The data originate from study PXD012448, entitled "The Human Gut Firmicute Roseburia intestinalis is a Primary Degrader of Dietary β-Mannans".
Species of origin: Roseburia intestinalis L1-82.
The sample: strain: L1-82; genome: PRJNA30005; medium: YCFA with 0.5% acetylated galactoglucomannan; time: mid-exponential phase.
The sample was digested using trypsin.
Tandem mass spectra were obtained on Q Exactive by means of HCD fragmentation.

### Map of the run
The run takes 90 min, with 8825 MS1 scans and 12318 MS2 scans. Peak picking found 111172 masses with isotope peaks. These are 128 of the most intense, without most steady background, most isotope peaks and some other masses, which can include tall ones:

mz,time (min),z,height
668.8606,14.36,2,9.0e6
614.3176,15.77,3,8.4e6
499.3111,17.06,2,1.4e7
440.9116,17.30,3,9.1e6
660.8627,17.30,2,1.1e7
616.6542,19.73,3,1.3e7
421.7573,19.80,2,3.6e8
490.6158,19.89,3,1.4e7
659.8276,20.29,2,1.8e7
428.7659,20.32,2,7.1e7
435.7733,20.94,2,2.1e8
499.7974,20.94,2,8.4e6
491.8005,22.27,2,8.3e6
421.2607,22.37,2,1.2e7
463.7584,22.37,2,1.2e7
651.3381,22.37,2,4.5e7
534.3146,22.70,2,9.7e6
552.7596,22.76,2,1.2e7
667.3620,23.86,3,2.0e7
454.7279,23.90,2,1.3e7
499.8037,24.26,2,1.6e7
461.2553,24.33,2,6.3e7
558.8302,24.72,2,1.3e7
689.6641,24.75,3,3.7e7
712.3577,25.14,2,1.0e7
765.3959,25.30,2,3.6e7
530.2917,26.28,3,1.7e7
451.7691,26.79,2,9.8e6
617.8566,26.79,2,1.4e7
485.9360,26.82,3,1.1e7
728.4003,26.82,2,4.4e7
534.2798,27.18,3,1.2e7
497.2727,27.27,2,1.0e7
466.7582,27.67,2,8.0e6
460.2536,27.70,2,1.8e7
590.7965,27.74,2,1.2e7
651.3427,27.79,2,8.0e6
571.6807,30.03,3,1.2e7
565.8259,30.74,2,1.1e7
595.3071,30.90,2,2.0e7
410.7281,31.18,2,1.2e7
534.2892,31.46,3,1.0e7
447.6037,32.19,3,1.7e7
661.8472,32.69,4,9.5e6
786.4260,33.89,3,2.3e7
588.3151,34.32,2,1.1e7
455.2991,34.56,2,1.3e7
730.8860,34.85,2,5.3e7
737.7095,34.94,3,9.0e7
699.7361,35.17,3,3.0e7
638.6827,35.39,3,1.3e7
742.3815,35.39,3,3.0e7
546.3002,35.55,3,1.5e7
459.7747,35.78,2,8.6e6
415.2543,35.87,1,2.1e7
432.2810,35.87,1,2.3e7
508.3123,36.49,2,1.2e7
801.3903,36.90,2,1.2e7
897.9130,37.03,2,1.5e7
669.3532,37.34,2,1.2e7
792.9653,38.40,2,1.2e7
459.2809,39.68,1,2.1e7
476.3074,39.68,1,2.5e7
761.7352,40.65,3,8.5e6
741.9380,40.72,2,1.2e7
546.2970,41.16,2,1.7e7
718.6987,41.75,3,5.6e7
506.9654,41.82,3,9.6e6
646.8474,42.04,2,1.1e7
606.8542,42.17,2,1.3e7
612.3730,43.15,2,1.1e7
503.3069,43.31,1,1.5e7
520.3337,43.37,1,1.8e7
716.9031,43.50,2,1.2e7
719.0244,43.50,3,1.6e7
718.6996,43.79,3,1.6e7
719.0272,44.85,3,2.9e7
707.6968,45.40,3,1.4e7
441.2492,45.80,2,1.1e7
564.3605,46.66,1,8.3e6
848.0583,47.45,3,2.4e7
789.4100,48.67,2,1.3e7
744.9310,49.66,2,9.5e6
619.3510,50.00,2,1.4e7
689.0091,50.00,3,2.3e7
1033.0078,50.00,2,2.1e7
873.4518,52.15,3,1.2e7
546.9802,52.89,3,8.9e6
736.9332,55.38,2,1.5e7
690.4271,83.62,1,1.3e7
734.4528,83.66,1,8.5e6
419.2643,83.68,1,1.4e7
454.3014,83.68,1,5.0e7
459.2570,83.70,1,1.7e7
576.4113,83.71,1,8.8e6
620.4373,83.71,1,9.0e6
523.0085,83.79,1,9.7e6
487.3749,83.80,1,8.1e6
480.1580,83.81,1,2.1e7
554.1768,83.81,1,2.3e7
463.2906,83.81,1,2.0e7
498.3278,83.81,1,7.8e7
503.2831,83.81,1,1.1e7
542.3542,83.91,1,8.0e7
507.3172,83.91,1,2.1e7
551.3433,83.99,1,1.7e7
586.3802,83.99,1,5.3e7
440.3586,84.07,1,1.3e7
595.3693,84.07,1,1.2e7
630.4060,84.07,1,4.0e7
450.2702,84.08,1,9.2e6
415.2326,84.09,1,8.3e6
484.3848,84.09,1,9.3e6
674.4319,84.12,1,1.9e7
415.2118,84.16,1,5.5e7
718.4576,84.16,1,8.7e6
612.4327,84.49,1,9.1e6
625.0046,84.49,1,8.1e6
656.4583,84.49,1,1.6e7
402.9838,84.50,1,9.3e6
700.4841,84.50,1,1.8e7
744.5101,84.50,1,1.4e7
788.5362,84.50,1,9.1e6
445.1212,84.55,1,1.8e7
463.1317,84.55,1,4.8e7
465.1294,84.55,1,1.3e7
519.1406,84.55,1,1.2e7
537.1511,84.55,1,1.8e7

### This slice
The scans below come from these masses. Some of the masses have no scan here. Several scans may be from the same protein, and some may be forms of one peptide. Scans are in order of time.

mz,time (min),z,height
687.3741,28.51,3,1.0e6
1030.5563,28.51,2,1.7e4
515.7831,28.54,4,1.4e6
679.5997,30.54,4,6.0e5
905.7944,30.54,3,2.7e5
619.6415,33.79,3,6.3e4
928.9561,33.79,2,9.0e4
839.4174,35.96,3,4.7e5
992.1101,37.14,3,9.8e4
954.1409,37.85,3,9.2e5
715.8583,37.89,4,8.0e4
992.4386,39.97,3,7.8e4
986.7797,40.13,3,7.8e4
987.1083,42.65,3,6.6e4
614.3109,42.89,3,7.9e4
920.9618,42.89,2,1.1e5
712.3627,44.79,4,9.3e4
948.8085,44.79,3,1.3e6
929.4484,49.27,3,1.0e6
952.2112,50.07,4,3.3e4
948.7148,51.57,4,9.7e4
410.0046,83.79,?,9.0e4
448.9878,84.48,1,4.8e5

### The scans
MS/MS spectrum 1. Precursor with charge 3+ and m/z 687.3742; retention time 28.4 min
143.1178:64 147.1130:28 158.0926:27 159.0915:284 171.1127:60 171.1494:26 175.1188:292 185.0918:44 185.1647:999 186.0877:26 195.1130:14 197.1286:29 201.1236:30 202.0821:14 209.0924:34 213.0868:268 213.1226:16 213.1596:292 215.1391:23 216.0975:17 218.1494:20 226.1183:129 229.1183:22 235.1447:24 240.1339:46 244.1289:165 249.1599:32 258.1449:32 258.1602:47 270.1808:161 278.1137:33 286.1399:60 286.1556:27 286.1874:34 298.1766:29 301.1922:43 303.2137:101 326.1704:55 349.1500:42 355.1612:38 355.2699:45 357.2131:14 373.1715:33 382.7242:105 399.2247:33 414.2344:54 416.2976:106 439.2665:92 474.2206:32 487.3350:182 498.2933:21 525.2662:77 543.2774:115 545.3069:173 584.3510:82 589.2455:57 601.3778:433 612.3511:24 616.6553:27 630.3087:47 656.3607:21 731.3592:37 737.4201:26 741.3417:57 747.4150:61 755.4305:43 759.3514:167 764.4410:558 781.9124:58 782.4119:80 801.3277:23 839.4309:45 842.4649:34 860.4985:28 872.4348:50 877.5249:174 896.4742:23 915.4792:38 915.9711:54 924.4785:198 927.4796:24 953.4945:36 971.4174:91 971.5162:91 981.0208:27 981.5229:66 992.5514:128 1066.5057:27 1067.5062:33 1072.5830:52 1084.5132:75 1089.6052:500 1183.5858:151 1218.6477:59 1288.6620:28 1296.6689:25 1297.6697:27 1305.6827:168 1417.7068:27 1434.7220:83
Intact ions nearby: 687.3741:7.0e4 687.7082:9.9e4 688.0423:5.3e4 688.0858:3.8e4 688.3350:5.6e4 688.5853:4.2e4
Peak labels:
y1 +R	175.1188
y2 +K	303.2137
y3 +I	416.2976
y4 +A	487.3350
y5 +N	601.3778
y5^2+	301.1922
y6 +Y	764.4410
y6^2+	382.7242
y7 +I	877.5249
y7^2+	439.2665
y8 +D	992.5514
y9 +P	1089.6052
y9^2+	545.3069
y10 +E	1218.6477
y11 +S	1305.6827
y12 +E	1434.7220
y13^2+ +K	781.9124
y14^2+ +D	839.4309
y16^2+ +GL	924.4785
y16^3+	616.6553
y17^2+ +I	981.0208
b2 +VI	213.1596
b3 +G	270.1808
b5 +LD	498.2933
b7 +KE	755.4305
b8 +S	842.4649
b11 +EPD	1183.5858
b12 +I	1296.6689
y1-17	158.0926
y2-17	286.1874
y5-17	584.3510
y6-17	747.4150
y7-17	860.4985
y9-17	1072.5830
y11-17	1288.6620
y12-17	1417.7068
y16-18^2+	915.4792
y16-17^2+	915.9711
b7-18	737.4201
b9-18	953.4945
a2	185.1647
internal IG-28	143.1178
internal IG	171.1127
internal PD-28	185.0918
internal NA	186.0877
internal LD-28	201.1236
internal PD	213.0868
internal LD	229.1183
internal KE-18	240.1339
internal DK	244.1289
internal KE	258.1449
internal YN	278.1137
internal GLD	286.1399
internal PDI	326.1704
internal YNA	349.1500
internal DKE-18	355.1612
internal LDK	357.2131
internal DKE	373.1715
internal IGLD	399.2247
internal GLDK	414.2344
internal KESE	474.2206
y13^2+ isotope	782.4119
b12 isotope	1297.6697
Peptide: VIGLDKESEPDIYNAIKR (secure, 99%)
Source protein: Phosphoenolpyruvate carboxykinase (ATP) (pckA, C7GDF5)

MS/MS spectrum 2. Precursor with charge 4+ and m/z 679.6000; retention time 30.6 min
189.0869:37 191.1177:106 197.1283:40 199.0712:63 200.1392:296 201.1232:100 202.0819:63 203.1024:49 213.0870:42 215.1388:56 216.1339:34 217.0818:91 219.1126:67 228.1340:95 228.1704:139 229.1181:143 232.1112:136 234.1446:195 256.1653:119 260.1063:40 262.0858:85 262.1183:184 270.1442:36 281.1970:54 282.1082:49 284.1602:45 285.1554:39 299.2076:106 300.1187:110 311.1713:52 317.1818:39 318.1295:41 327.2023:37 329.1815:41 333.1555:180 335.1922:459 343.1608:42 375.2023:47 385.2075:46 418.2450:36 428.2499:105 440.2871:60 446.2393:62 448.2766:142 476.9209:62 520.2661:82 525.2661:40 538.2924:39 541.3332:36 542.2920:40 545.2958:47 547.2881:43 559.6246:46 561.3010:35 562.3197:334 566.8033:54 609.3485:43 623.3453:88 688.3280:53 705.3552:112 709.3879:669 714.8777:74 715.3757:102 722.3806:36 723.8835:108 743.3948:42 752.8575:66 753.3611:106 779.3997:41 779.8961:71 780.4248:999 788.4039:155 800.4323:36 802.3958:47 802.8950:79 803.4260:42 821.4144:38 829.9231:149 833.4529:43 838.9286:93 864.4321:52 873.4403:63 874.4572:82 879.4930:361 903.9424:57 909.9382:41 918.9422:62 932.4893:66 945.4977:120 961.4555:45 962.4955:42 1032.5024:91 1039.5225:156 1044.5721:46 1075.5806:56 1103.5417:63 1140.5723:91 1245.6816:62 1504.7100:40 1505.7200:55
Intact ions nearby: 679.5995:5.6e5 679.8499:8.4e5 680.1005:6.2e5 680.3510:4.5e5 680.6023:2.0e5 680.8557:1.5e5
Peak labels:
y2 +SK	234.1446
y3 +T	335.1922
y4 +I	448.2766
y5 +N	562.3197
y6 +F	709.3879
y7 +A	780.4248
y8 +V	879.4930
y9 +C[+57.0215]	1039.5225
y9^2+	520.2661
y10 +T	1140.5723
b2 +AK	200.1392
b3 +V	299.2076
b4 +E	428.2499
b5 +N	542.2920
b6 +Y	705.3552
b7 +K	833.4529
b8 +E	962.4955
b9 +L	1075.5806
b9^2+	538.2924
b10^2+ +G	566.8033
b11 +L	1245.6816
b11^2+	623.3453
b13^2+ +NS	723.8835
b14^2+ +E	788.4039
b15^2+ +T	838.9286
b15^3+	559.6246
b16^2+ +C[+57.0215]	918.9422
y2-18	216.1339
y3-18	317.1818
y5-17	545.2958
b3-18	281.1970
b5-17	525.2661
b6-17	688.3280
b13-18^2+	714.8777
b13-17^2+	715.3757
b14-18^2+	779.3997
b14-17^2+	779.8961
b15-18^2+	829.9231
b16-18^2+	909.9382
internal TS	189.0869
internal AF-28	191.1177
internal IT-18	197.1283
internal SE-18	199.0712
internal VE-28	201.1232
internal NS	202.0819
internal IT	215.1388
internal SE	217.0818
internal AF	219.1126
internal LN	228.1340
internal KV	228.1704
internal VE	229.1181
internal C[+57.0215]V-28	232.1112
internal C[+57.0215]V	260.1063
internal TC[+57.0215]	262.0858
internal FN	262.1183
internal GLN	285.1554
internal SET-18	300.1187
internal NIT-18	311.1713
internal SET	318.1295
internal NIT	329.1815
internal AFN	333.1555
internal VEN	343.1608
internal FNI	375.2023
internal AFNI	446.2393
Peptide: AKVENYKELGLNSETC[+57.0215]VAFNITSK (secure, 99%)
Source protein: Phosphoenolpyruvate carboxykinase (ATP) (pckA, C7GDF5)

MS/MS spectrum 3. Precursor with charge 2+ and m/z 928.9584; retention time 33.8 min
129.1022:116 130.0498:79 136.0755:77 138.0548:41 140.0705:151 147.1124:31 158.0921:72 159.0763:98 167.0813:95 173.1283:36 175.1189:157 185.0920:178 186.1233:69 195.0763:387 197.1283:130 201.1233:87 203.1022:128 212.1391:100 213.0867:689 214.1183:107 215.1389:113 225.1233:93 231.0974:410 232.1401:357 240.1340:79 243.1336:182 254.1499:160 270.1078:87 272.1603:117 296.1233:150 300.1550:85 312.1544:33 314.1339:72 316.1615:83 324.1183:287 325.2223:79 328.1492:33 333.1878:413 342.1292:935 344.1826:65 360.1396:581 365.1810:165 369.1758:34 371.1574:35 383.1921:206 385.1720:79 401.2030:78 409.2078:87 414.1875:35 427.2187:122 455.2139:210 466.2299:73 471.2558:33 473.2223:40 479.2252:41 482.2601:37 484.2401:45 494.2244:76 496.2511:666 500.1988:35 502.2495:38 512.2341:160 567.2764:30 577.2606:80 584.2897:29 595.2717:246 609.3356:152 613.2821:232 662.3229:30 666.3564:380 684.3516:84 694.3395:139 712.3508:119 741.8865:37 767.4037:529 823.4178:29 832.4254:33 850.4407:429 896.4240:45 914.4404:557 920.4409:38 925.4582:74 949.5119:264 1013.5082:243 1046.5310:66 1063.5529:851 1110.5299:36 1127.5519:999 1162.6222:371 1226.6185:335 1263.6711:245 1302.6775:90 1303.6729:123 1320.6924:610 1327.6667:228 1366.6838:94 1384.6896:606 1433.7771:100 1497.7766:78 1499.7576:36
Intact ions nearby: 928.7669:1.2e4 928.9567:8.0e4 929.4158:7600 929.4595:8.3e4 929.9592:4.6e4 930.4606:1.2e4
Peak labels:
y1 +R	175.1189
y2 +G	232.1401
y3 +T	333.1878
y4 +Y	496.2511
y5 +I	609.3356
y6 +G	666.3564
y7 +T	767.4037
y8 +M[+15.9949]	914.4404
y9 +V	1013.5082
y10 +N	1127.5519
y11 +V	1226.6185
y12 +T	1327.6667
y13 +G	1384.6896
y14 +L	1497.7766
b2 +ET	231.0974
b3 +E	360.1396
b4 +L	473.2223
y1-17	158.0921
y3-17	316.1615
y4-17	479.2252
y8-64	850.4407
y8-18	896.4240
y9-64	949.5119
y10-64	1063.5529
y10-17	1110.5299
y11-64	1162.6222
y12-64	1263.6711
y13-64	1320.6924
y13-18	1366.6838
y14-64	1433.7771
b2-18	213.0867
b3-18	342.1292
b4-18	455.2139
b5-18	512.2341
b6-18	613.2821
b7-18	712.3508
b9-18	925.4582
a2	203.1022
precursor-17^2+	920.4409
internal GT	159.0763
internal TV-28	173.1283
internal VN-28	186.1233
internal TV	201.1233
internal VN	214.1183
internal EL-28	215.1389
internal EL-18	225.1233
internal EL	243.1336
internal LGT-18	254.1499
internal LGT	272.1603
internal ELG	300.1550
internal TEL	344.1826
internal TELG	401.2030
imm Y	136.0755
Peptide: ETELGTVNVM[+15.9949]TGIYTGR (secure, 99%)
Source protein: Phosphoenolpyruvate carboxykinase (ATP) (pckA, C7GDF5)

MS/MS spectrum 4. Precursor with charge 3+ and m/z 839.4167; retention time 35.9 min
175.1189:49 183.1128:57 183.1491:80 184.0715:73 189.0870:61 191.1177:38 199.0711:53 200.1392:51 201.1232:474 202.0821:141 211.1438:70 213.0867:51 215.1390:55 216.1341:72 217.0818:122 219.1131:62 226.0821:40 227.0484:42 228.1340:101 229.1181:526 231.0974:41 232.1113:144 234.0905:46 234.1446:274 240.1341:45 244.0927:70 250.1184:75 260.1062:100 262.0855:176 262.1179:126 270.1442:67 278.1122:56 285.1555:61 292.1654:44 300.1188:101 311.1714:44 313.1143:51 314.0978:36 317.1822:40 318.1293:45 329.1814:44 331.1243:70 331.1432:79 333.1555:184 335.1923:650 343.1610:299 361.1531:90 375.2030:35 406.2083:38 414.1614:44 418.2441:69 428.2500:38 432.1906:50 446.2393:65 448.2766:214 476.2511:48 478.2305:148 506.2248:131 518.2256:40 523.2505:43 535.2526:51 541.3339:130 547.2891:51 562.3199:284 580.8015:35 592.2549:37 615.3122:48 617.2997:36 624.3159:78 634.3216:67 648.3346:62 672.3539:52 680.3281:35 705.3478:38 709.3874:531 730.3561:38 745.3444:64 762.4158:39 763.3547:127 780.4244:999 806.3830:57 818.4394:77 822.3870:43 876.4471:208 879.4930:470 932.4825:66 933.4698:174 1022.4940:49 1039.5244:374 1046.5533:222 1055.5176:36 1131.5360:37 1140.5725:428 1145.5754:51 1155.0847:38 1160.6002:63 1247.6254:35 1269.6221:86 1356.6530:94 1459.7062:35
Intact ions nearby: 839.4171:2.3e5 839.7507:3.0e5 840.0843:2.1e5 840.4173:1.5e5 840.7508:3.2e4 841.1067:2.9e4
Relative to scan 2, the neutral mass is about 199.14 Da lighter. The peaks in common include that scan's y3, y4, y5, y6, y7, y8, y9 and y10. Moved by the same mass, divided by the ion's charge: that scan's b6 to 506.2248 (b4 here), b7 to 634.3216 (b5 here), b9 to 876.4471 (b7 here), b11 to 1046.5533 (b9 here), b13^2+ to 624.3159 (b11^2+ here).
Peak labels:
y2 +SK	234.1446
y3 +T	335.1923
y4 +I	448.2766
y5 +N	562.3199
y6 +F	709.3874
y7 +A	780.4244
y8 +V	879.4930
y9 +C[+57.0215]	1039.5244
y10 +T	1140.5725
y11 +E	1269.6221
y12 +S	1356.6530
b2 +VE	229.1181
b3 +N	343.1610
b4 +Y	506.2248
b5 +K	634.3216
b7 +EL	876.4471
b8 +G	933.4698
b9 +L	1046.5533
b10 +N	1160.6002
b10^2+	580.8015
b11 +S	1247.6254
b11^2+	624.3159
y2-18	216.1341
y3-18	317.1822
y7-18	762.4158
y9-17	1022.4940
b6-18	745.3444
b11-18^2+	615.3122
b12-17^2+	680.3281
b13-18	1459.7062
b13-18^2+	730.3561
a2	201.1232
a4	478.2305
internal NS-18	184.0715
internal TS	189.0870
internal AF-28	191.1177
internal SE-18	199.0711
internal LN-28	200.1392
internal NS	202.0821
internal ET-18	213.0867
internal IT	215.1390
internal SE	217.0818
internal AF	219.1131
internal EN-18	226.0821
internal LN	228.1340
internal ET	231.0974
internal C[+57.0215]V-28	232.1113
internal TC[+57.0215]-28	234.0905
internal EN	244.0927
internal NY-28	250.1184
internal C[+57.0215]V	260.1062
internal TC[+57.0215]	262.0855
internal FN	262.1179
internal NY	278.1122
internal GLN	285.1555
internal YK	292.1654
internal SET-18	300.1188
internal NIT-18	311.1714
internal NSE-18	313.1143
internal SET	318.1293
internal NIT	329.1814
internal NSE	331.1243
internal C[+57.0215]VA	331.1432
internal AFN	333.1555
internal TC[+57.0215]V	361.1531
internal FNI	375.2030
internal NYK	406.2083
internal KELG	428.2500
internal TC[+57.0215]VA	432.1906
internal AFNI	446.2393
internal FNIT	476.2511
internal ENYK	535.2526
Peptide: VENYKELGLNSETC[+57.0215]VAFNITSK (secure, 99%)
Source protein: Phosphoenolpyruvate carboxykinase (ATP) (pckA, C7GDF5)

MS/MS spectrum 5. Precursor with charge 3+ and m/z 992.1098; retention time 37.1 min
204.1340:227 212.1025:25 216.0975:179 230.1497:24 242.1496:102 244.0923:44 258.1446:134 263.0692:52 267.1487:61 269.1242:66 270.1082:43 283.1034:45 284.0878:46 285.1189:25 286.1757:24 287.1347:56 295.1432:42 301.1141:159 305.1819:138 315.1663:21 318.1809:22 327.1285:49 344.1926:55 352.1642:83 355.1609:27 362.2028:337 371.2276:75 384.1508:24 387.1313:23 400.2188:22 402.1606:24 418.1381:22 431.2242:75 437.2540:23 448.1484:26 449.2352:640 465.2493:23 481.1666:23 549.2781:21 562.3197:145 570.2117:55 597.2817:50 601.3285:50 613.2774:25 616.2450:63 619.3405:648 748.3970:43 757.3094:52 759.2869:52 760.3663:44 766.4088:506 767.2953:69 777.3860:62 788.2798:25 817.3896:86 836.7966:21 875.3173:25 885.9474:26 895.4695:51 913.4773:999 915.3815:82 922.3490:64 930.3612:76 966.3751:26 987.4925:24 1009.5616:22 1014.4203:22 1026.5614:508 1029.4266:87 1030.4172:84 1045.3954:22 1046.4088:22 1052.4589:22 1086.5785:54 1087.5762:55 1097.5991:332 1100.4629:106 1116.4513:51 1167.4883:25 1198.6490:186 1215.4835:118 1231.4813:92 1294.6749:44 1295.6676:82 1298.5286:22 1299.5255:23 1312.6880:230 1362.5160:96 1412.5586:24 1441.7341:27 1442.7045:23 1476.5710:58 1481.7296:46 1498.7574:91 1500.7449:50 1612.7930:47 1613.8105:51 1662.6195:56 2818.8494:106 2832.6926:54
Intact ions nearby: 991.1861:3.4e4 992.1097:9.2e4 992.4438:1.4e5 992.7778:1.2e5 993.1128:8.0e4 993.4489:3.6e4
Peak labels:
y2 +GK	204.1340
y3 +T	305.1819
y4 +G	362.2028
y5 +S	449.2352
y6 +L	562.3197
y7 +G	619.3405
y8 +F	766.4088
y9 +F	913.4773
y10 +I	1026.5614
y11 +A	1097.5991
y12 +T	1198.6490
y13 +N	1312.6880
y14 +E	1441.7341
y15 +G	1498.7574
y16 +N	1612.7930
b3 +GIA	242.1496
b6 +SMH	597.2817
b7 +C[+57.0215]	757.3094
b9 +SA	915.3815
b10 +N	1029.4266
b11 +A	1100.4629
b12 +D	1215.4835
b13 +M[+15.9949]	1362.5160
b14 +N	1476.5710
b15^2+ +G	767.2953
b16 +E	1662.6195
y4-18	344.1926
y5-18	431.2242
y7-18	601.3285
y8-18	748.3970
y9-18	895.4695
y13-18	1294.6749
y13-17	1295.6676
y15-17	1481.7296
b13-64	1298.5286
b14-64	1412.5586
b18-18^2+	930.3612
b19-17^2+	966.3751
internal NT	216.0975
internal EN	244.0923
internal GLS	258.1446
internal DM[+15.9949]	263.0692
internal FF-28	267.1487
internal NTA-18	269.1242
internal TAI	286.1757
internal NTA	287.1347
internal FF	295.1432
internal NAD	301.1141
internal GLSG	315.1663
internal FGL	318.1809
internal FFG	352.1642
internal NTAI	400.2188
internal GENT	402.1606
internal NADM[+15.9949]	448.1484
internal IFFG	465.2493
b13-64 isotope	1299.5255
Peptide: GIASMHC[+57.0215]SANADM[+15.9949]NGENTAIFFGLSGTGK (secure, 99%)
Source protein: Phosphoenolpyruvate carboxykinase (ATP) (pckA, C7GDF5)

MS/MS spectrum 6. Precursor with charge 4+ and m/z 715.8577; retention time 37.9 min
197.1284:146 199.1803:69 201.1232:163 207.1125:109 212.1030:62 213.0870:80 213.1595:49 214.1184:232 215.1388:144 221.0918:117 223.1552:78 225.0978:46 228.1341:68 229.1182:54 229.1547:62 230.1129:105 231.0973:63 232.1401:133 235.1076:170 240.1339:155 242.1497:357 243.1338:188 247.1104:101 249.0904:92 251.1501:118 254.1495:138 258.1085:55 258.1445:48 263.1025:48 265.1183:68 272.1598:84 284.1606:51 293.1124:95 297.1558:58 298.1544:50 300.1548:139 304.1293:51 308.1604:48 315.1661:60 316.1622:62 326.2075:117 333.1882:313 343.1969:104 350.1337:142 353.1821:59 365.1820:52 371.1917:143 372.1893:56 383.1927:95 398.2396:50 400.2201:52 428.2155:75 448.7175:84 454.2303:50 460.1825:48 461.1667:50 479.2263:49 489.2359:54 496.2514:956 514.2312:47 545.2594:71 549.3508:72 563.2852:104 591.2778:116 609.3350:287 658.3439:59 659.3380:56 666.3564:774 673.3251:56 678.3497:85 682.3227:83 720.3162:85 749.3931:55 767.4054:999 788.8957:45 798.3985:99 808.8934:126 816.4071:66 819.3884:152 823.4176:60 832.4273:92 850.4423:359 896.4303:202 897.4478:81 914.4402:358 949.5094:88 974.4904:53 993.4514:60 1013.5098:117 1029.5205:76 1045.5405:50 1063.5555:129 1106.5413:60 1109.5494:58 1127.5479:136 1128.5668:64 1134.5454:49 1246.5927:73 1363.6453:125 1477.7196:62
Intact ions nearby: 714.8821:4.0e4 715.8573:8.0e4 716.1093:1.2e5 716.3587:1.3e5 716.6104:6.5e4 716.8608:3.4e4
Relative to scan 3, this peptide measures about 1003.50 Da heavier. Recurring here: that scan's y3, y4, y5, y6, y7, y8, y9 and y10. Shifted by that mass: that scan's b3 to 1363.6453 (b13 here).
Peak labels:
y2 +GR	232.1401
y3 +T	333.1882
y4 +Y	496.2514
y5 +I	609.3350
y6 +G	666.3564
y7 +T	767.4054
y8 +M[+15.9949]	914.4402
y9 +V	1013.5098
y10 +N	1127.5479
y14^2+	749.3931
b3 +AGL	242.1497
b4 +E	371.1917
b5 +G	428.2155
b6 +Y	591.2778
b7 +E	720.3162
b8 +V	819.3884
b13	1363.6453
b13^2+	682.3227
y3-17	316.1622
y4-17	479.2263
y8-64	850.4423
y8-18	896.4303
y8-18^2+	448.7175
y9-64	949.5094
y10-64	1063.5555
y10-18	1109.5494
b4-18	353.1821
b16-18^2+	808.8934
a4	343.1969
a5	400.2201
a6	563.2852
internal TV	201.1232
internal ET-18	213.0870
internal VN	214.1184
internal LE-28	215.1388
internal GY	221.0918
internal EV	229.1182
internal ET	231.0973
internal KE-18	240.1339
internal LE	243.1338
internal VM[+15.9949]	247.1104
internal M[+15.9949]T	249.0904
internal LGT-18	254.1495
internal KE	258.1445
internal YT	265.1183
internal LGT	272.1598
internal YE	293.1124
internal GKE-18	297.1558
internal GLE	300.1548
internal GKE	315.1661
internal EGY	350.1337
internal GTVN	372.1893
Peptide: AGLEGYEVGKETELGTVNVM[+15.9949]TGIYTGR (secure, 99%)
Source protein: Phosphoenolpyruvate carboxykinase (ATP) (pckA, C7GDF5)

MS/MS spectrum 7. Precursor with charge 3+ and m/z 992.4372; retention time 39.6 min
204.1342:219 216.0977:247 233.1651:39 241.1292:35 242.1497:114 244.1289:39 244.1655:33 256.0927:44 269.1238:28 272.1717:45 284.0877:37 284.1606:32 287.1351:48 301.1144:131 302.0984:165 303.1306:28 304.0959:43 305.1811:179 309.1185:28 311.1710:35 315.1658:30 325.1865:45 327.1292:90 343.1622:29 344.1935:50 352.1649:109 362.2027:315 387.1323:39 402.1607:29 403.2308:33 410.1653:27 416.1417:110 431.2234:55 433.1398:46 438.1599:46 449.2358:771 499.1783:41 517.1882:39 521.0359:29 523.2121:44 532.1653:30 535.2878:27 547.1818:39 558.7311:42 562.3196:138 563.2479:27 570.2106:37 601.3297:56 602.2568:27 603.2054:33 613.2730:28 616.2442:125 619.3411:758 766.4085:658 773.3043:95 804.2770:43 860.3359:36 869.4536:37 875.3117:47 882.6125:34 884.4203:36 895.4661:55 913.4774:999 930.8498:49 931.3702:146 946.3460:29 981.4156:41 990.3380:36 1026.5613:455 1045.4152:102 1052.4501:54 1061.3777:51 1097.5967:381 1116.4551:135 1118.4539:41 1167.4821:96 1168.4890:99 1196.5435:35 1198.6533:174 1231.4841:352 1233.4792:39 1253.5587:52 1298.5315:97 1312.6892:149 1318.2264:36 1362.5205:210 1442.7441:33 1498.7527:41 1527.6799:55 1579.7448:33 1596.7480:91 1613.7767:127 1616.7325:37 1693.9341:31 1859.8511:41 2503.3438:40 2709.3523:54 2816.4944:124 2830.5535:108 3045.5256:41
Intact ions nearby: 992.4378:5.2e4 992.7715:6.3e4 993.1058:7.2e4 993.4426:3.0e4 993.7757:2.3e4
Compared with scan 5, the neutral mass is about 0.98 Da heavier. Recurring here: scan 5's y7, y8, y9, y10, y11, y12, y13 and y15. Shifted by that mass: scan 5's y16 to 1613.7767.
Peak labels:
y2 +GK	204.1342
y3 +T	305.1811
y4 +G	362.2027
y5 +S	449.2358
y6 +L	562.3196
y7 +G	619.3411
y8 +F	766.4085
y9 +F	913.4774
y10 +I	1026.5613
y11 +A	1097.5967
y12 +T	1198.6533
y13 +N	1312.6892
y15 +GE	1498.7527
y16 +N[+0.9840]	1613.7767
y18 +DM	1859.8511
b3 +GIA	242.1497
b6 +SM[+15.9949]H	613.2730
b7 +C[+57.0215]	773.3043
b8 +S	860.3359
b9 +A	931.3702
b10 +N	1045.4152
b10^2+	523.2121
b11 +A	1116.4551
b11^2+	558.7311
b12 +D	1231.4841
b12^2+	616.2442
b13 +M	1362.5205
y4-18	344.1935
y5-18	431.2234
y7-18	601.3297
y9-18	895.4661
y16-17	1596.7480
b4-18	311.1710
b10-64	981.4156
b11-64	1052.4501
b12-64	1167.4821
b13-64	1298.5315
b18-18^2+	930.8498
internal NT	216.0977
internal NTA-18	269.1238
internal N[+0.9840]GE-18	284.0877
internal NTA	287.1351
internal NAD	301.1144
internal N[+0.9840]GE	302.0984
internal SGTG	303.1306
internal MN[+0.9840]G	304.0959
internal GLSG	315.1658
internal FFG	352.1649
internal GENT	402.1607
internal N[+0.9840]GEN	416.1417
internal ADMN[+0.9840]	433.1398
internal SM[+15.9949]HC[+57.0215]	532.1653
b12-64 isotope	1168.4890
Peptide: GIASM[+15.9949]HC[+57.0215]SANADMN[+0.9840]GENTAIFFGLSGTGK (probable, 90%)
Source protein: Phosphoenolpyruvate carboxykinase (ATP) (pckA, C7GDF5)

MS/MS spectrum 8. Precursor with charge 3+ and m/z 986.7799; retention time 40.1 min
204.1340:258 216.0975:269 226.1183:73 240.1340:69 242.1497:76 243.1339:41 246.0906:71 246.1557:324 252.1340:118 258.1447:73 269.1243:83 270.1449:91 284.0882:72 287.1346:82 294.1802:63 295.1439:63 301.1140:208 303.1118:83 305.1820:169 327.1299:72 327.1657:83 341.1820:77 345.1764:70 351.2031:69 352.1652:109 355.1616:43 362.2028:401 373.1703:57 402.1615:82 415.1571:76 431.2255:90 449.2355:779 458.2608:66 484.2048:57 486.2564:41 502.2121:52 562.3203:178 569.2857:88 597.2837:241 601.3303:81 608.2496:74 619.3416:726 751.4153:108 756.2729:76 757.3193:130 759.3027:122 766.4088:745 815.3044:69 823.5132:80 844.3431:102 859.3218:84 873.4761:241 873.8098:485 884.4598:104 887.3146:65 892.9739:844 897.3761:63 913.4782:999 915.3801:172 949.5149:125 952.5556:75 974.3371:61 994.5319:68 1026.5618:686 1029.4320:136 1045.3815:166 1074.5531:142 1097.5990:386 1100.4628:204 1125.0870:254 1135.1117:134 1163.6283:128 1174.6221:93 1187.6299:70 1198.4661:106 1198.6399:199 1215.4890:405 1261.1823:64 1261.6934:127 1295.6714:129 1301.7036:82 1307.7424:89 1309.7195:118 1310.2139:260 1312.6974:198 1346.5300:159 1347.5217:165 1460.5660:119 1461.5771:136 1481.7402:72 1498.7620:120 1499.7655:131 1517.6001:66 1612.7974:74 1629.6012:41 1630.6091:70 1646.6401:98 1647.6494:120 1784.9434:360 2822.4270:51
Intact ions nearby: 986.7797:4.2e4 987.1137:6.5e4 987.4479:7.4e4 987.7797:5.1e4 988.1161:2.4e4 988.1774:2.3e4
Compared with scan 5, this peptide measures about 15.99 Da lighter. The peaks in common include scan 5's y8, y9, y10, y11, y12, y13, y15 and y16. Shifted by that mass, divided by the ion's charge: scan 5's b13 to 1346.5300, b14 to 1460.5660, b15^2+ to 759.3027, b16 to 1646.6401.
Peak labels:
y2 +GK	204.1340
y3 +T	305.1820
y4 +G	362.2028
y5 +S	449.2355
y6 +L	562.3203
y7 +G	619.3416
y8 +F	766.4088
y9 +F	913.4782
y10 +I	1026.5618
y11 +A	1097.5990
y12 +T	1198.6399
y13 +N	1312.6974
y15 +GE	1498.7620
y16 +N	1612.7974
b3 +GIA	242.1497
b6 +SMH	597.2837
b7 +C[+57.0215]	757.3193
b8 +S	844.3431
b9 +A	915.3801
b10 +N	1029.4320
b11 +A	1100.4628
b12 +D	1215.4890
b12^2+	608.2496
b13 +M	1346.5300
b14 +N	1460.5660
b15 +G	1517.6001
b15^2+	759.3027
b16 +E	1646.6401
y4-17	345.1764
y5-18	431.2255
y7-18	601.3303
y13-17	1295.6714
y15-17	1481.7402
b9-18	897.3761
b12-17	1198.4661
b16-17	1629.6012
b16-17^2+	815.3044
a6	569.2857
internal NT	216.0975
internal GLS-18	240.1340
internal MN	246.0906
internal GLS	258.1447
internal NTA-18	269.1243
internal NTA	287.1346
internal FF	295.1439
internal NAD	301.1140
internal MNG	303.1118
internal FFG	352.1652
internal GENT	402.1615
internal NGEN	415.1571
b13 isotope	1347.5217
b14 isotope	1461.5771
y15 isotope	1499.7655
b16-17 isotope	1630.6091
b16 isotope	1647.6494
Peptide: GIASMHC[+57.0215]SANADMNGENTAIFFGLSGTGK (secure, 99%)
Source protein: Phosphoenolpyruvate carboxykinase (ATP) (pckA, C7GDF5)

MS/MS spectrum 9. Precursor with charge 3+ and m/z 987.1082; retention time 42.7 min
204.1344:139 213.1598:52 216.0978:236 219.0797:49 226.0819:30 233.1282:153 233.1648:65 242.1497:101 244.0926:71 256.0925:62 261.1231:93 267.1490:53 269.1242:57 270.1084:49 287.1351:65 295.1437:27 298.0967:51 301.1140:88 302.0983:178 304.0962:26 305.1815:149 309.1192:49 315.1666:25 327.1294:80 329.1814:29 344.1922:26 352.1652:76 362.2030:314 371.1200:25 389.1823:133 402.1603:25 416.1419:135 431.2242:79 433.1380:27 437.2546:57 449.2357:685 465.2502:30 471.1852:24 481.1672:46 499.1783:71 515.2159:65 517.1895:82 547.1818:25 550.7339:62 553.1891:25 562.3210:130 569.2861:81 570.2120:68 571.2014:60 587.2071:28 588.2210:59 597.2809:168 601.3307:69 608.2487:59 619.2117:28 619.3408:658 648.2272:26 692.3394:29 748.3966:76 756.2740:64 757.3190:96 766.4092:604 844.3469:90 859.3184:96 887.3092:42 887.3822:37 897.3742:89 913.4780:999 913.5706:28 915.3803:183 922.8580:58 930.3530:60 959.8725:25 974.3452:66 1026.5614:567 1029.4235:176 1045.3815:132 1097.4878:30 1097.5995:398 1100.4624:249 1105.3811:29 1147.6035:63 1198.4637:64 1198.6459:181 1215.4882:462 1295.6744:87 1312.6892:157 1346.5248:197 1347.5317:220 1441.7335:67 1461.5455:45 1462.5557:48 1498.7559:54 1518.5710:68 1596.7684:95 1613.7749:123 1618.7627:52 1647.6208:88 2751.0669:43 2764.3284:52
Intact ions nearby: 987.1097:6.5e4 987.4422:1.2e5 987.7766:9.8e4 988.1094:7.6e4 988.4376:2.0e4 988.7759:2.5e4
Relative to scan 8, the neutral mass is about 0.98 Da heavier. Shared peaks include that scan's y7, y8, y9, y10, y11, y12, y13 and y15. Moved by the same mass: that scan's b14 to 1461.5455, b15 to 1518.5710, b16 to 1647.6208, y16 to 1613.7749.
Peak labels:
y2 +GK	204.1344
y3 +T	305.1815
y4 +G	362.2030
y5 +S	449.2357
y6 +L	562.3210
y7 +G	619.3408
y8 +F	766.4092
y9 +F	913.4780
y10 +I	1026.5614
y11 +A	1097.5995
y12 +T	1198.6459
y13 +N	1312.6892
y14 +E	1441.7335
y15 +G	1498.7559
y16 +N[+0.9840]	1613.7749
b3 +GIA	242.1497
b4 +S	329.1814
b6 +MH	597.2809
b7 +C[+57.0215]	757.3190
b8 +S	844.3469
b9 +A	915.3803
b10 +N	1029.4235
b10^2+	515.2159
b11 +A	1100.4624
b11^2+	550.7339
b12 +D	1215.4882
b12^2+	608.2487
b13 +M	1346.5248
b14 +N[+0.9840]	1461.5455
b15 +G	1518.5710
b16 +E	1647.6208
y4-18	344.1922
y5-18	431.2242
y7-18	601.3307
y8-18	748.3966
y13-17	1295.6744
b9-18	897.3742
b12-17	1198.4637
b18-18^2+	922.8580
a6	569.2861
a9	887.3822
internal NT	216.0978
internal SM	219.0797
internal EN-18	226.0819
internal EN	244.0926
internal FF-28	267.1490
internal NTA-18	269.1242
internal NTA	287.1351
internal FF	295.1437
internal HC[+57.0215]	298.0967
internal NAD	301.1140
internal N[+0.9840]GE	302.0983
internal MN[+0.9840]G	304.0962
internal GLSG	315.1666
internal FFG	352.1652
internal GENT	402.1603
internal N[+0.9840]GEN	416.1419
internal ADMN[+0.9840]	433.1380
internal IFFG	465.2502
b13 isotope	1347.5317
b14 isotope	1462.5557
Peptide: GIASMHC[+57.0215]SANADMN[+0.9840]GENTAIFFGLSGTGK (secure, 99%)
Source protein: Phosphoenolpyruvate carboxykinase (ATP) (pckA, C7GDF5)

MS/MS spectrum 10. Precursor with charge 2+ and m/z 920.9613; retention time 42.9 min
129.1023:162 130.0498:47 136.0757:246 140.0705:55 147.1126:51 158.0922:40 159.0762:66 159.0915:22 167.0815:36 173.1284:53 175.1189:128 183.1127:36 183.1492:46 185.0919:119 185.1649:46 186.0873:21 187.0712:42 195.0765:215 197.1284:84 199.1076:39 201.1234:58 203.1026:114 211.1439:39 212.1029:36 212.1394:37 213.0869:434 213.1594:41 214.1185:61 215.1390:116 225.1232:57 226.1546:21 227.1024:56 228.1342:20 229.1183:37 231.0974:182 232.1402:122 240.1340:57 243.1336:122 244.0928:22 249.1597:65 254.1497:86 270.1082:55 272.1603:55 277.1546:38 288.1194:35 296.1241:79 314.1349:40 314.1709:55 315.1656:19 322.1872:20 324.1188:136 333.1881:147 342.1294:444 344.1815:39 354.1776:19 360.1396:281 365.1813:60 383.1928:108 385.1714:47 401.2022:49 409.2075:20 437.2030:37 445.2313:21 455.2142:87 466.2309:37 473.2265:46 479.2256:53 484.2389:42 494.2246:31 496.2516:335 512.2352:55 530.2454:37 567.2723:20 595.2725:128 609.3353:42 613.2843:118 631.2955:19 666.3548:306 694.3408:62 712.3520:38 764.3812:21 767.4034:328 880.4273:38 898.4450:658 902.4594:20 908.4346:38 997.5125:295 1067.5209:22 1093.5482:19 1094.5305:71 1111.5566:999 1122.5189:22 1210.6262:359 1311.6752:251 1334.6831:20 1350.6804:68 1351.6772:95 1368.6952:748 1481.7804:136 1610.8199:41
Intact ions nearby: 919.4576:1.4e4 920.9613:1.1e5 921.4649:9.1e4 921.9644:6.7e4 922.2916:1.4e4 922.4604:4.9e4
Relative to scan 3, this peptide measures about 15.99 Da lighter. Shared peaks include that scan's b4, y1, y2, y3, y4, y5, y6 and y7. Shifted by that mass: scan 3's y8 to 898.4450, y9 to 997.5125, y10 to 1111.5566, y11 to 1210.6262, y12 to 1311.6752.
Peak labels:
y1 +R	175.1189
y2 +G	232.1402
y3 +T	333.1881
y4 +Y	496.2516
y5 +I	609.3353
y6 +G	666.3548
y7 +T	767.4034
y8 +M	898.4450
y9 +V	997.5125
y10 +N	1111.5566
y11 +V	1210.6262
y12 +T	1311.6752
y13 +G	1368.6952
y14 +L	1481.7804
y15 +E	1610.8199
b2 +ET	231.0974
b3 +E	360.1396
b4 +L	473.2265
b5 +G	530.2454
b6 +T	631.2955
y1-17	158.0922
y4-17	479.2256
y8-18	880.4273
y10-18	1093.5482
y10-17	1094.5305
y13-18	1350.6804
y13-17	1351.6772
b2-18	213.0869
b3-18	342.1294
b4-18	455.2142
b5-18	512.2352
b6-18	613.2843
b7-18	712.3520
a2	203.1026
a4	445.2313
internal GT	159.0762
internal TV-28	173.1284
internal TV-18	183.1127
internal TV	201.1234
internal VN	214.1185
internal EL-28	215.1390
internal EL-18	225.1232
internal EL	243.1336
internal IY-28	249.1597
internal LGT-18	254.1497
internal LGT	272.1603
internal IY	277.1546
internal TVN	315.1656
internal TEL	344.1815
internal TELG	401.2022
imm Y	136.0757
Peptide: ETELGTVNVMTGIYTGR (secure, 99%)
Source protein: Phosphoenolpyruvate carboxykinase (ATP) (pckA, C7GDF5)

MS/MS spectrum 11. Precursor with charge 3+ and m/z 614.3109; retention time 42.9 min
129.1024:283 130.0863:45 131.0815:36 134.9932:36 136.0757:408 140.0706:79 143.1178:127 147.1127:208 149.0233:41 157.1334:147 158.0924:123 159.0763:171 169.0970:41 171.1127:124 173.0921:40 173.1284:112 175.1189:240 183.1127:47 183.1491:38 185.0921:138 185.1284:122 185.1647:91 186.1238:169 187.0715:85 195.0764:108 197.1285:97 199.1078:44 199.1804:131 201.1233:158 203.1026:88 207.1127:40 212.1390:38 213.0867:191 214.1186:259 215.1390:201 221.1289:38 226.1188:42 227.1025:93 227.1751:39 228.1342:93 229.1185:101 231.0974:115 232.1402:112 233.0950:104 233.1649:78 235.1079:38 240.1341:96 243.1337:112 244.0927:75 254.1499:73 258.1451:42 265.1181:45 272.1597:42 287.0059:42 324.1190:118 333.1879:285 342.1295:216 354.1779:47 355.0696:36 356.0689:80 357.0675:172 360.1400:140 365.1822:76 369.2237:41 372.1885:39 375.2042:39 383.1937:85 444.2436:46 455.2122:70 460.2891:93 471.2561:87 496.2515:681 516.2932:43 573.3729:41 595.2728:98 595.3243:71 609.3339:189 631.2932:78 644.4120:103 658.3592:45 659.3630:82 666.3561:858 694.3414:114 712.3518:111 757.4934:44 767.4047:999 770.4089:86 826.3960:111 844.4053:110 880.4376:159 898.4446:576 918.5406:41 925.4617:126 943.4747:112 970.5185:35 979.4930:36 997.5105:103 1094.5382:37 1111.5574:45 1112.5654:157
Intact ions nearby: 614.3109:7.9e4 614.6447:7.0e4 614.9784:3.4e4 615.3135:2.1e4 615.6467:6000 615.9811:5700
The same neutral mass as scan 10, in a different charge state and at about the same time. Shared peaks include that scan's y3, y4, y5, y6, y7, y8, y9 and y10.
Peak labels:
y1 +R	175.1189
y2 +G	232.1402
y3 +T	333.1879
y4 +Y	496.2515
y5 +I	609.3339
y6 +G	666.3561
y7 +T	767.4047
y8 +M	898.4446
y9 +V	997.5105
y10 +N	1111.5574
b2 +ET	231.0974
b3 +E	360.1400
b6 +LGT	631.2932
b8 +VN	844.4053
b9 +V	943.4747
y1-17	158.0924
y7-18^2+	375.2042
y8-18	880.4376
y10-17	1094.5382
b2-18	213.0867
b3-18	342.1295
b4-18	455.2122
b7-18	712.3518
b8-18	826.3960
b9-18	925.4617
a2	203.1026
internal GT-28	131.0815
internal LG-28	143.1178
internal GT	159.0763
internal LG	171.1127
internal TV-28	173.1284
internal TV-18	183.1127
internal VN-28	186.1238
internal TV	201.1233
internal VN	214.1186
internal EL-28	215.1390
internal MT	233.0950
internal GTV-18	240.1341
internal EL	243.1337
internal LGT-18	254.1499
internal GTV	258.1451
internal YT	265.1181
internal LGT	272.1597
internal GTVN	372.1885
imm Y	136.0757
Peptide: ETELGTVNVMTGIYTGR (secure, 99%)
Source protein: Phosphoenolpyruvate carboxykinase (ATP) (pckA, C7GDF5)

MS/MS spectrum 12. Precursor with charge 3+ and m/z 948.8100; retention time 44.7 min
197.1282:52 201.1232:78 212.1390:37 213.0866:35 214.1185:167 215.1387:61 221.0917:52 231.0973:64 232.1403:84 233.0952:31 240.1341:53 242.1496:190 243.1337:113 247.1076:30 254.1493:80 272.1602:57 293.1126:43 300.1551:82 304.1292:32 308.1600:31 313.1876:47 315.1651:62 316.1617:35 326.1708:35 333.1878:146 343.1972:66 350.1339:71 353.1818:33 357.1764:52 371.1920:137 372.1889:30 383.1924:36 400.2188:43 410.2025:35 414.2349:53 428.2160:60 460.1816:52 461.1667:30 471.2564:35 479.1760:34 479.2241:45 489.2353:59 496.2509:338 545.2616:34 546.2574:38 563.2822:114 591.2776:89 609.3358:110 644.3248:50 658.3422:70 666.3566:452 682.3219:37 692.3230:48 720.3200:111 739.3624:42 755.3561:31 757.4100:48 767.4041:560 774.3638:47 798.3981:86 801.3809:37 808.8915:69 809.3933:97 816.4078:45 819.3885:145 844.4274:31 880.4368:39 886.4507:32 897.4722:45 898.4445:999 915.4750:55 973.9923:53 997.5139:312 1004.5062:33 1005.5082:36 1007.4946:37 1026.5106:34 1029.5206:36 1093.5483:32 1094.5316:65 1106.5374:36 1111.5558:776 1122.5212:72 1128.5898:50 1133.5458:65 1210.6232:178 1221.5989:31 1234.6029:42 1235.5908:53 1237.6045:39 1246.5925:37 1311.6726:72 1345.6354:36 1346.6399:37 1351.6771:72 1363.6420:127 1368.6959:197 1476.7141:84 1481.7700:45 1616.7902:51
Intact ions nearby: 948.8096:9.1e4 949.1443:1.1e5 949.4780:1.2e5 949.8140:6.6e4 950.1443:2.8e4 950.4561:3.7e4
Compared with scan 6, the neutral mass is about 15.99 Da lighter. The peaks in common include scan 6's b13, b13^2+, y2, y3, y4, y5, y6 and y7. Shifted by that mass: scan 6's y8 to 898.4445, y9 to 997.5139, y10 to 1111.5558.
Peak labels:
y2 +GR	232.1403
y3 +T	333.1878
y4 +Y	496.2509
y5 +I	609.3358
y6 +G	666.3566
y7 +T	767.4041
y8 +M	898.4445
y9 +V	997.5139
y10 +N	1111.5558
y11 +V	1210.6232
y12 +T	1311.6726
y13 +G	1368.6959
y14 +L	1481.7700
y23^2+	1237.6045
b3 +AGL	242.1496
b4 +E	371.1920
b5 +G	428.2160
b6 +Y	591.2776
b7 +E	720.3200
b8 +V	819.3885
b10 +GK	1004.5062
b11 +E	1133.5458
b12 +T	1234.6029
b13 +E	1363.6420
b13^2+	682.3219
b14 +L	1476.7141
b19^2+	973.9923
y3-17	316.1617
y4-17	479.2241
y8-18	880.4368
y10-18	1093.5483
y10-17	1094.5316
y13-17	1351.6771
b4-18	353.1818
b5-18	410.2025
b8-18	801.3809
b13-18	1345.6354
b16-18	1616.7902
b16-18^2+	808.8915
a4	343.1972
a5	400.2188
a6	563.2822
a7	692.3230
internal TV	201.1232
internal ET-18	213.0866
internal VN	214.1185
internal LE-28	215.1387
internal GY	221.0917
internal ET	231.0973
internal MT	233.0952
internal LE	243.1337
internal LGT-18	254.1493
internal LGT	272.1602
internal YE	293.1126
internal GLE	300.1551
internal VNV	313.1876
internal GKE	315.1651
internal EGY	350.1339
internal GLEG	357.1764
internal GTVN	372.1889
internal EVGK	414.2349
internal EGYE	479.1760
b16-18^2+ isotope	809.3933
b10 isotope	1005.5082
b13-18 isotope	1346.6399
Peptide: AGLEGYEVGKETELGTVNVMTGIYTGR (secure, 99%)
Source protein: Phosphoenolpyruvate carboxykinase (ATP) (pckA, C7GDF5)

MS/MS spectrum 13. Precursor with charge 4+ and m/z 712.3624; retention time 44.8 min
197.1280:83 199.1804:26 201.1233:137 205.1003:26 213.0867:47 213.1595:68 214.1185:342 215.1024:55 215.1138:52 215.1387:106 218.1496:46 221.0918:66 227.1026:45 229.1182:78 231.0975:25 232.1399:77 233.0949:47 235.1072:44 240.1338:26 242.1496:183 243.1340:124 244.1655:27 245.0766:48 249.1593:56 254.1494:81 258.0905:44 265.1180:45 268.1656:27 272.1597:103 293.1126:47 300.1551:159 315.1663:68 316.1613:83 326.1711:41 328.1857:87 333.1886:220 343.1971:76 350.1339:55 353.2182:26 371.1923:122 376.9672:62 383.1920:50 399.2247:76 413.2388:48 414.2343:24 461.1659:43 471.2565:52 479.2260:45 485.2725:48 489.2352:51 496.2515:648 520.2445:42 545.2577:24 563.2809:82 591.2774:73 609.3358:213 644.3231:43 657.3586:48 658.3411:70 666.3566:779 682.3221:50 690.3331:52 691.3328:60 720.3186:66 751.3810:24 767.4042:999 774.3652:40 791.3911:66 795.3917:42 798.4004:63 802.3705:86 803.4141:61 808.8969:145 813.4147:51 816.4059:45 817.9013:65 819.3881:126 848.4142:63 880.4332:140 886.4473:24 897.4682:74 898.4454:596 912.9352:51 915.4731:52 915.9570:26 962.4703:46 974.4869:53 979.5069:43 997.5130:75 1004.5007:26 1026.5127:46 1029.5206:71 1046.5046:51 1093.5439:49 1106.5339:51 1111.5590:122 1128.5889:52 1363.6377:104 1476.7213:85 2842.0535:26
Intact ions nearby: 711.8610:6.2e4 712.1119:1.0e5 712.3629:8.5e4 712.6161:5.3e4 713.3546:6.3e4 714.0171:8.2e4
Peak labels:
y2 +GR	232.1399
y3 +T	333.1886
y4 +Y	496.2515
y5 +I	609.3358
y6 +G	666.3566
y7 +T	767.4042
y8 +M	898.4454
y9 +V	997.5130
y10 +N	1111.5590
b3 +AGL	242.1496
b4 +E	371.1923
b6 +GY	591.2774
b7 +E	720.3186
b8 +V	819.3881
b10 +GK	1004.5007
b13 +ETE	1363.6377
b13^2+	682.3221
b14 +L	1476.7213
b16^2+ +GT	817.9013
y2-17	215.1138
y3-17	316.1613
y4-17	479.2260
y8-18	880.4332
y9-18	979.5069
y10-18	1093.5439
b16-18^2+	808.8969
a4	343.1971
a6	563.2809
a8	791.3911
internal TV	201.1233
internal MT-28	205.1003
internal ET-18	213.0867
internal VN	214.1185
internal LE-28	215.1387
internal GY	221.0918
internal EV	229.1182
internal ET	231.0975
internal MT	233.0949
internal LE	243.1340
internal LGT-18	254.1494
internal YT	265.1180
internal LGT	272.1597
internal YE	293.1126
internal GLE	300.1551
internal GKE	315.1663
internal EGY	350.1339
internal EVGK	414.2343
Peptide: AGLEGYEVGKETELGTVNVMTGIYTGR at M+2 (secure, 99%)
Source protein: Phosphoenolpyruvate carboxykinase (ATP) (pckA, C7GDF5)

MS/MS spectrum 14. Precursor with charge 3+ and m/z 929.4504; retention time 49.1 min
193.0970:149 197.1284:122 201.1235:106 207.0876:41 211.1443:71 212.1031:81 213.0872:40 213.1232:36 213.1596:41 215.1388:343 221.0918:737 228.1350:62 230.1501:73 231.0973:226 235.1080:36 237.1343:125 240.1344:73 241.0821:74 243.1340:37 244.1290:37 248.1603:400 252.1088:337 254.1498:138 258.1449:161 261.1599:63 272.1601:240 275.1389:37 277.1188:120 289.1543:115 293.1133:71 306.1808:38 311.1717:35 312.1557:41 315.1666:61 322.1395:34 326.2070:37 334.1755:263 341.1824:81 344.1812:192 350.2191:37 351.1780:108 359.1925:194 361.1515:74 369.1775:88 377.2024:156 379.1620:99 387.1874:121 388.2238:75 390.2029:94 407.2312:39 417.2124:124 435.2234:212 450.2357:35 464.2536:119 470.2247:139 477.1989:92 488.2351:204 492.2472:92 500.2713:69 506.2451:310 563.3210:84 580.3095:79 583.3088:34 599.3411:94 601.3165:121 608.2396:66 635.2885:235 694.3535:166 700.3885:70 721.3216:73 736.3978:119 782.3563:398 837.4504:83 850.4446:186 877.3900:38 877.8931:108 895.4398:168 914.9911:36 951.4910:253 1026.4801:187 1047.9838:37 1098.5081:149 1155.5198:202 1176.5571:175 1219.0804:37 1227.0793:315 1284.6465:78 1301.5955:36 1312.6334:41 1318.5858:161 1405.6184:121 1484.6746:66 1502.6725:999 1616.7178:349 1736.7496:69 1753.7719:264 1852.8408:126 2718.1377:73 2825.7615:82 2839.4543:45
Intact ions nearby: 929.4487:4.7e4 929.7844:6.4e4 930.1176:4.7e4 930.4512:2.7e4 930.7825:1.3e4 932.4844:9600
Peak labels:
y2 +TK	248.1603
y3 +E	377.2024
y4 +E	506.2451
y5 +E	635.2885
y6 +F	782.3563
y7 +L	895.4398
y8 +M	1026.4801
y9 +E	1155.5198
y10 +Y	1318.5858
y11 +S	1405.6184
y12 +P	1502.6725
y13 +N	1616.7178
y14 +H	1753.7719
y14^2+	877.3900
y15 +V	1852.8408
y17^2+ +EI	1047.9838
y18^2+ +T	1098.5081
y20^2+ +GV	1176.5571
y21^2+ +T	1227.0793
b2 +YG	221.0918
b3 +I	334.1755
b4 +T	435.2234
b5 +G	492.2472
b12	1284.6465
y2-18	230.1501
y3-18	359.1925
y4-18	488.2351
y14-17	1736.7496
b4-18	417.2124
a2	193.0970
a3	306.1808
a4	407.2312
a5	464.2536
internal IT-18	197.1284
internal VT	201.1235
internal NP	212.1031
internal TE-18	213.0872
internal IV	213.1596
internal IT	215.1388
internal TE	231.0973
internal VH	237.1343
internal TGV-18	240.1344
internal EI	243.1340
internal HN	252.1088
internal GIT-18	254.1498
internal TGV	258.1449
internal LF	261.1599
internal GIT	272.1601
internal FE	277.1188
internal YE	293.1133
internal TEI	344.1812
internal IVH	350.2191
internal VHN	351.1780
internal GVTE	387.1874
internal LFE	390.2029
internal PSYE	477.1989
internal PSYEM	608.2396
internal PSYEML	721.3216
Peptide: YGITGVTEIVHNPSYEMLFEEETK (secure, 99%)
Source protein: Phosphoenolpyruvate carboxykinase (ATP) (pckA, C7GDF5)

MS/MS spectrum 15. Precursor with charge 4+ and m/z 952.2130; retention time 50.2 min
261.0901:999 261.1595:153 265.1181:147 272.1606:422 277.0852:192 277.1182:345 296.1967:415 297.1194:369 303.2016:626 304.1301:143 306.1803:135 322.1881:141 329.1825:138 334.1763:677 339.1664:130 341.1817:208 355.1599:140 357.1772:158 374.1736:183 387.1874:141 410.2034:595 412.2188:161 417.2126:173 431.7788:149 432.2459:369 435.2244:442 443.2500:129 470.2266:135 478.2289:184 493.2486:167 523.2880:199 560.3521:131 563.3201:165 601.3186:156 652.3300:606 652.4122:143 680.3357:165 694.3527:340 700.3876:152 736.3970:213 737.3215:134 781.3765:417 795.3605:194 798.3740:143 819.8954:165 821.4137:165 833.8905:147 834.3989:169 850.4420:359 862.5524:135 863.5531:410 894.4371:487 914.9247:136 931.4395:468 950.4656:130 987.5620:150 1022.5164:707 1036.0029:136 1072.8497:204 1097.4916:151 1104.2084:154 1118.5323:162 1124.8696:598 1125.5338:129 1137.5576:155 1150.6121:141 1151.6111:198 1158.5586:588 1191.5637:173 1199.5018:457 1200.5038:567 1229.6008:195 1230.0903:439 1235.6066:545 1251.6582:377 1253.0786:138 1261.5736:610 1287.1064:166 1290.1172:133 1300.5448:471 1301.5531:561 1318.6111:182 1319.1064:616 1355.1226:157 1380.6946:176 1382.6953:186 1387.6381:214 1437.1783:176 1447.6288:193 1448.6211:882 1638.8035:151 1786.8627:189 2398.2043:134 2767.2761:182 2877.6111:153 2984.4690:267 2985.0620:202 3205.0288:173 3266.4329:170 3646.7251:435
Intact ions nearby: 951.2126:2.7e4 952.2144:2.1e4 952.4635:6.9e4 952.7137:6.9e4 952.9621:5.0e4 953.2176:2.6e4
Peak labels:
y3 +VGK	303.2016
y4 +E	432.2459
y6 +GY	652.3300
y7 +E	781.3765
y10 +AGL	1022.5164
y11 +K	1150.6121
y12 +T	1251.6582
y13 +E	1380.6946
y15 +EE	1638.8035
y15^2+	819.8954
y22^2+	1261.5736
y23^2+ +N	1318.6111
b3 +YGI	334.1763
b4 +T	435.2244
b8	821.4137
b30^3+	1125.5338
y22-17^2+	1253.0786
b4-18	417.2126
b24-17	2767.2761
a3	306.1803
internal GIT	272.1606
internal GITG	329.1825
internal GLEG	357.1772
internal GVTE	387.1874
internal VTEI	443.2500
internal PSYEM[+15.9949]L	737.3215
y11 isotope	1151.6111
Peptide: YGITGVTEIVHNPSYEM[+15.9949]LFEEETKAGLEGYEVGK (probable, 90%)
Source protein: Phosphoenolpyruvate carboxykinase (ATP) (pckA, C7GDF5)

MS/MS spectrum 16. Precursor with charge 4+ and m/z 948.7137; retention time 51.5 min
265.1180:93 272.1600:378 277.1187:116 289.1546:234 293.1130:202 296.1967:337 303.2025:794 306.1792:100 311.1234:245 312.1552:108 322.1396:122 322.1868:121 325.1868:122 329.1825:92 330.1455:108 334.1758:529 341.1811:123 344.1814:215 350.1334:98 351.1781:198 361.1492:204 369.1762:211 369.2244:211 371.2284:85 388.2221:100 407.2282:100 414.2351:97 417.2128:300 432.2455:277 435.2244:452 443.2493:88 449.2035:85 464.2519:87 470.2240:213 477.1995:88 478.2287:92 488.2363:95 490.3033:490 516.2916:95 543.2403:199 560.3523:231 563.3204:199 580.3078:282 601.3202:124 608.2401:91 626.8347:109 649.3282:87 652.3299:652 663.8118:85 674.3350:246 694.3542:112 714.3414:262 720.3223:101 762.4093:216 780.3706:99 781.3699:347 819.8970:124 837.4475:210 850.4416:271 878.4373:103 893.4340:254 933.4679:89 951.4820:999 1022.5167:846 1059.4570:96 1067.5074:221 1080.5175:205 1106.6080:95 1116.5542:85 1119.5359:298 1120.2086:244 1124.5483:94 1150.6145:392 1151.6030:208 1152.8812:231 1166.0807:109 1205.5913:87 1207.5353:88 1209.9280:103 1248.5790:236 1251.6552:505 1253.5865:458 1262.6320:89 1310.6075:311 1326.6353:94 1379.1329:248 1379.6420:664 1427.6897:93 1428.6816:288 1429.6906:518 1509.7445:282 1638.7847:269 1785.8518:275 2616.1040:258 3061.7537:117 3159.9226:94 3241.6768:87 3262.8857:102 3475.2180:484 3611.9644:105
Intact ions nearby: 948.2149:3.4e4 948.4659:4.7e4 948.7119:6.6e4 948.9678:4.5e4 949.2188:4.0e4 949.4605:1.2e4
Peak labels:
y3 +VGK	303.2025
y4 +E	432.2455
y6 +GY	652.3299
y7 +E	781.3699
y9 +GL	951.4820
y10 +A	1022.5167
y11 +K	1150.6145
y12 +T	1251.6552
y14 +EE	1509.7445
y15 +E	1638.7847
y15^2+	819.8970
y16 +F	1785.8518
y16^2+	893.4340
y22^2+	1253.5865
y23^2+ +N	1310.6075
y24^2+ +H	1379.1329
y25^2+ +V	1428.6816
y31^3+	1152.8812
b3 +YGI	334.1758
b4 +T	435.2244
b30^3+	1120.2086
y4-18	414.2351
y5-18^2+	289.1546
y9-18	933.4679
b4-18	417.2128
b19-18^2+	1067.5074
a3	306.1792
a4	407.2282
internal YE-28	265.1180
internal GIT	272.1600
internal FE	277.1187
internal YE	293.1130
internal GITG	329.1825
internal TEI	344.1814
internal EGY	350.1334
internal VHN	351.1781
internal ITGV	371.2284
internal VTEI	443.2493
internal GYEV	449.2035
internal PSYE	477.1995
internal EETK	488.2363
internal PSYEM	608.2401
y24^2+ isotope	1379.6420
Peptide: YGITGVTEIVHNPSYEMLFEEETKAGLEGYEVGK at M+2 (secure, 98%)
Source protein: Phosphoenolpyruvate carboxykinase (ATP) (pckA, C7GDF5)

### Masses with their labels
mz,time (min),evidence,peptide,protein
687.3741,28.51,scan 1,VIGLDKESEPDIYNAIKR,pckA
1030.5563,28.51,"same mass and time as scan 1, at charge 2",VIGLDKESEPDIYNAIKR,pckA
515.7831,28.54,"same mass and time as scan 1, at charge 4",VIGLDKESEPDIYNAIKR,pckA
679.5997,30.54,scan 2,AKVENYKELGLNSETC[+57.0215]VAFNITSK,pckA
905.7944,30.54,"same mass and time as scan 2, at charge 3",AKVENYKELGLNSETC[+57.0215]VAFNITSK,pckA
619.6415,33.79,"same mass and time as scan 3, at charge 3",ETELGTVNVM[+15.9949]TGIYTGR,pckA
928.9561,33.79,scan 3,ETELGTVNVM[+15.9949]TGIYTGR,pckA
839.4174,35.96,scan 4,VENYKELGLNSETC[+57.0215]VAFNITSK,pckA
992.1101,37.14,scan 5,GIASMHC[+57.0215]SANADM[+15.9949]NGENTAIFFGLSGTGK,pckA
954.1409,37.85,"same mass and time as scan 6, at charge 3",AGLEGYEVGKETELGTVNVM[+15.9949]TGIYTGR,pckA
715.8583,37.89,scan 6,AGLEGYEVGKETELGTVNVM[+15.9949]TGIYTGR,pckA
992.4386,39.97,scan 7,GIASM[+15.9949]HC[+57.0215]SANADMN[+0.9840]GENTAIFFGLSGTGK,pckA
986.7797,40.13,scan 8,GIASMHC[+57.0215]SANADMNGENTAIFFGLSGTGK,pckA
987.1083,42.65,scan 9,GIASMHC[+57.0215]SANADMN[+0.9840]GENTAIFFGLSGTGK,pckA
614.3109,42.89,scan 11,ETELGTVNVMTGIYTGR,pckA
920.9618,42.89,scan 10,ETELGTVNVMTGIYTGR,pckA
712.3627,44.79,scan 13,AGLEGYEVGKETELGTVNVMTGIYTGR at M+2,pckA
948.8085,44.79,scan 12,AGLEGYEVGKETELGTVNVMTGIYTGR,pckA
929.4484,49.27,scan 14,YGITGVTEIVHNPSYEMLFEEETK,pckA
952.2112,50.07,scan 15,YGITGVTEIVHNPSYEM[+15.9949]LFEEETKAGLEGYEVGK,pckA
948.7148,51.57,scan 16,YGITGVTEIVHNPSYEMLFEEETKAGLEGYEVGK at M+2,pckA
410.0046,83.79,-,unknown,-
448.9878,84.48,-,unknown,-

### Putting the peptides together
- Scans 1, 2, 3, 4, 5, 6, 7, 8, 9, 10, 11, 12, 13, 14, 15 and 16: 8 peptides of Phosphoenolpyruvate carboxykinase (ATP) (pckA, C7GDF5). These scans cover residues 9-59, 168-191, 220-248 and 283-300 of its 534 residues.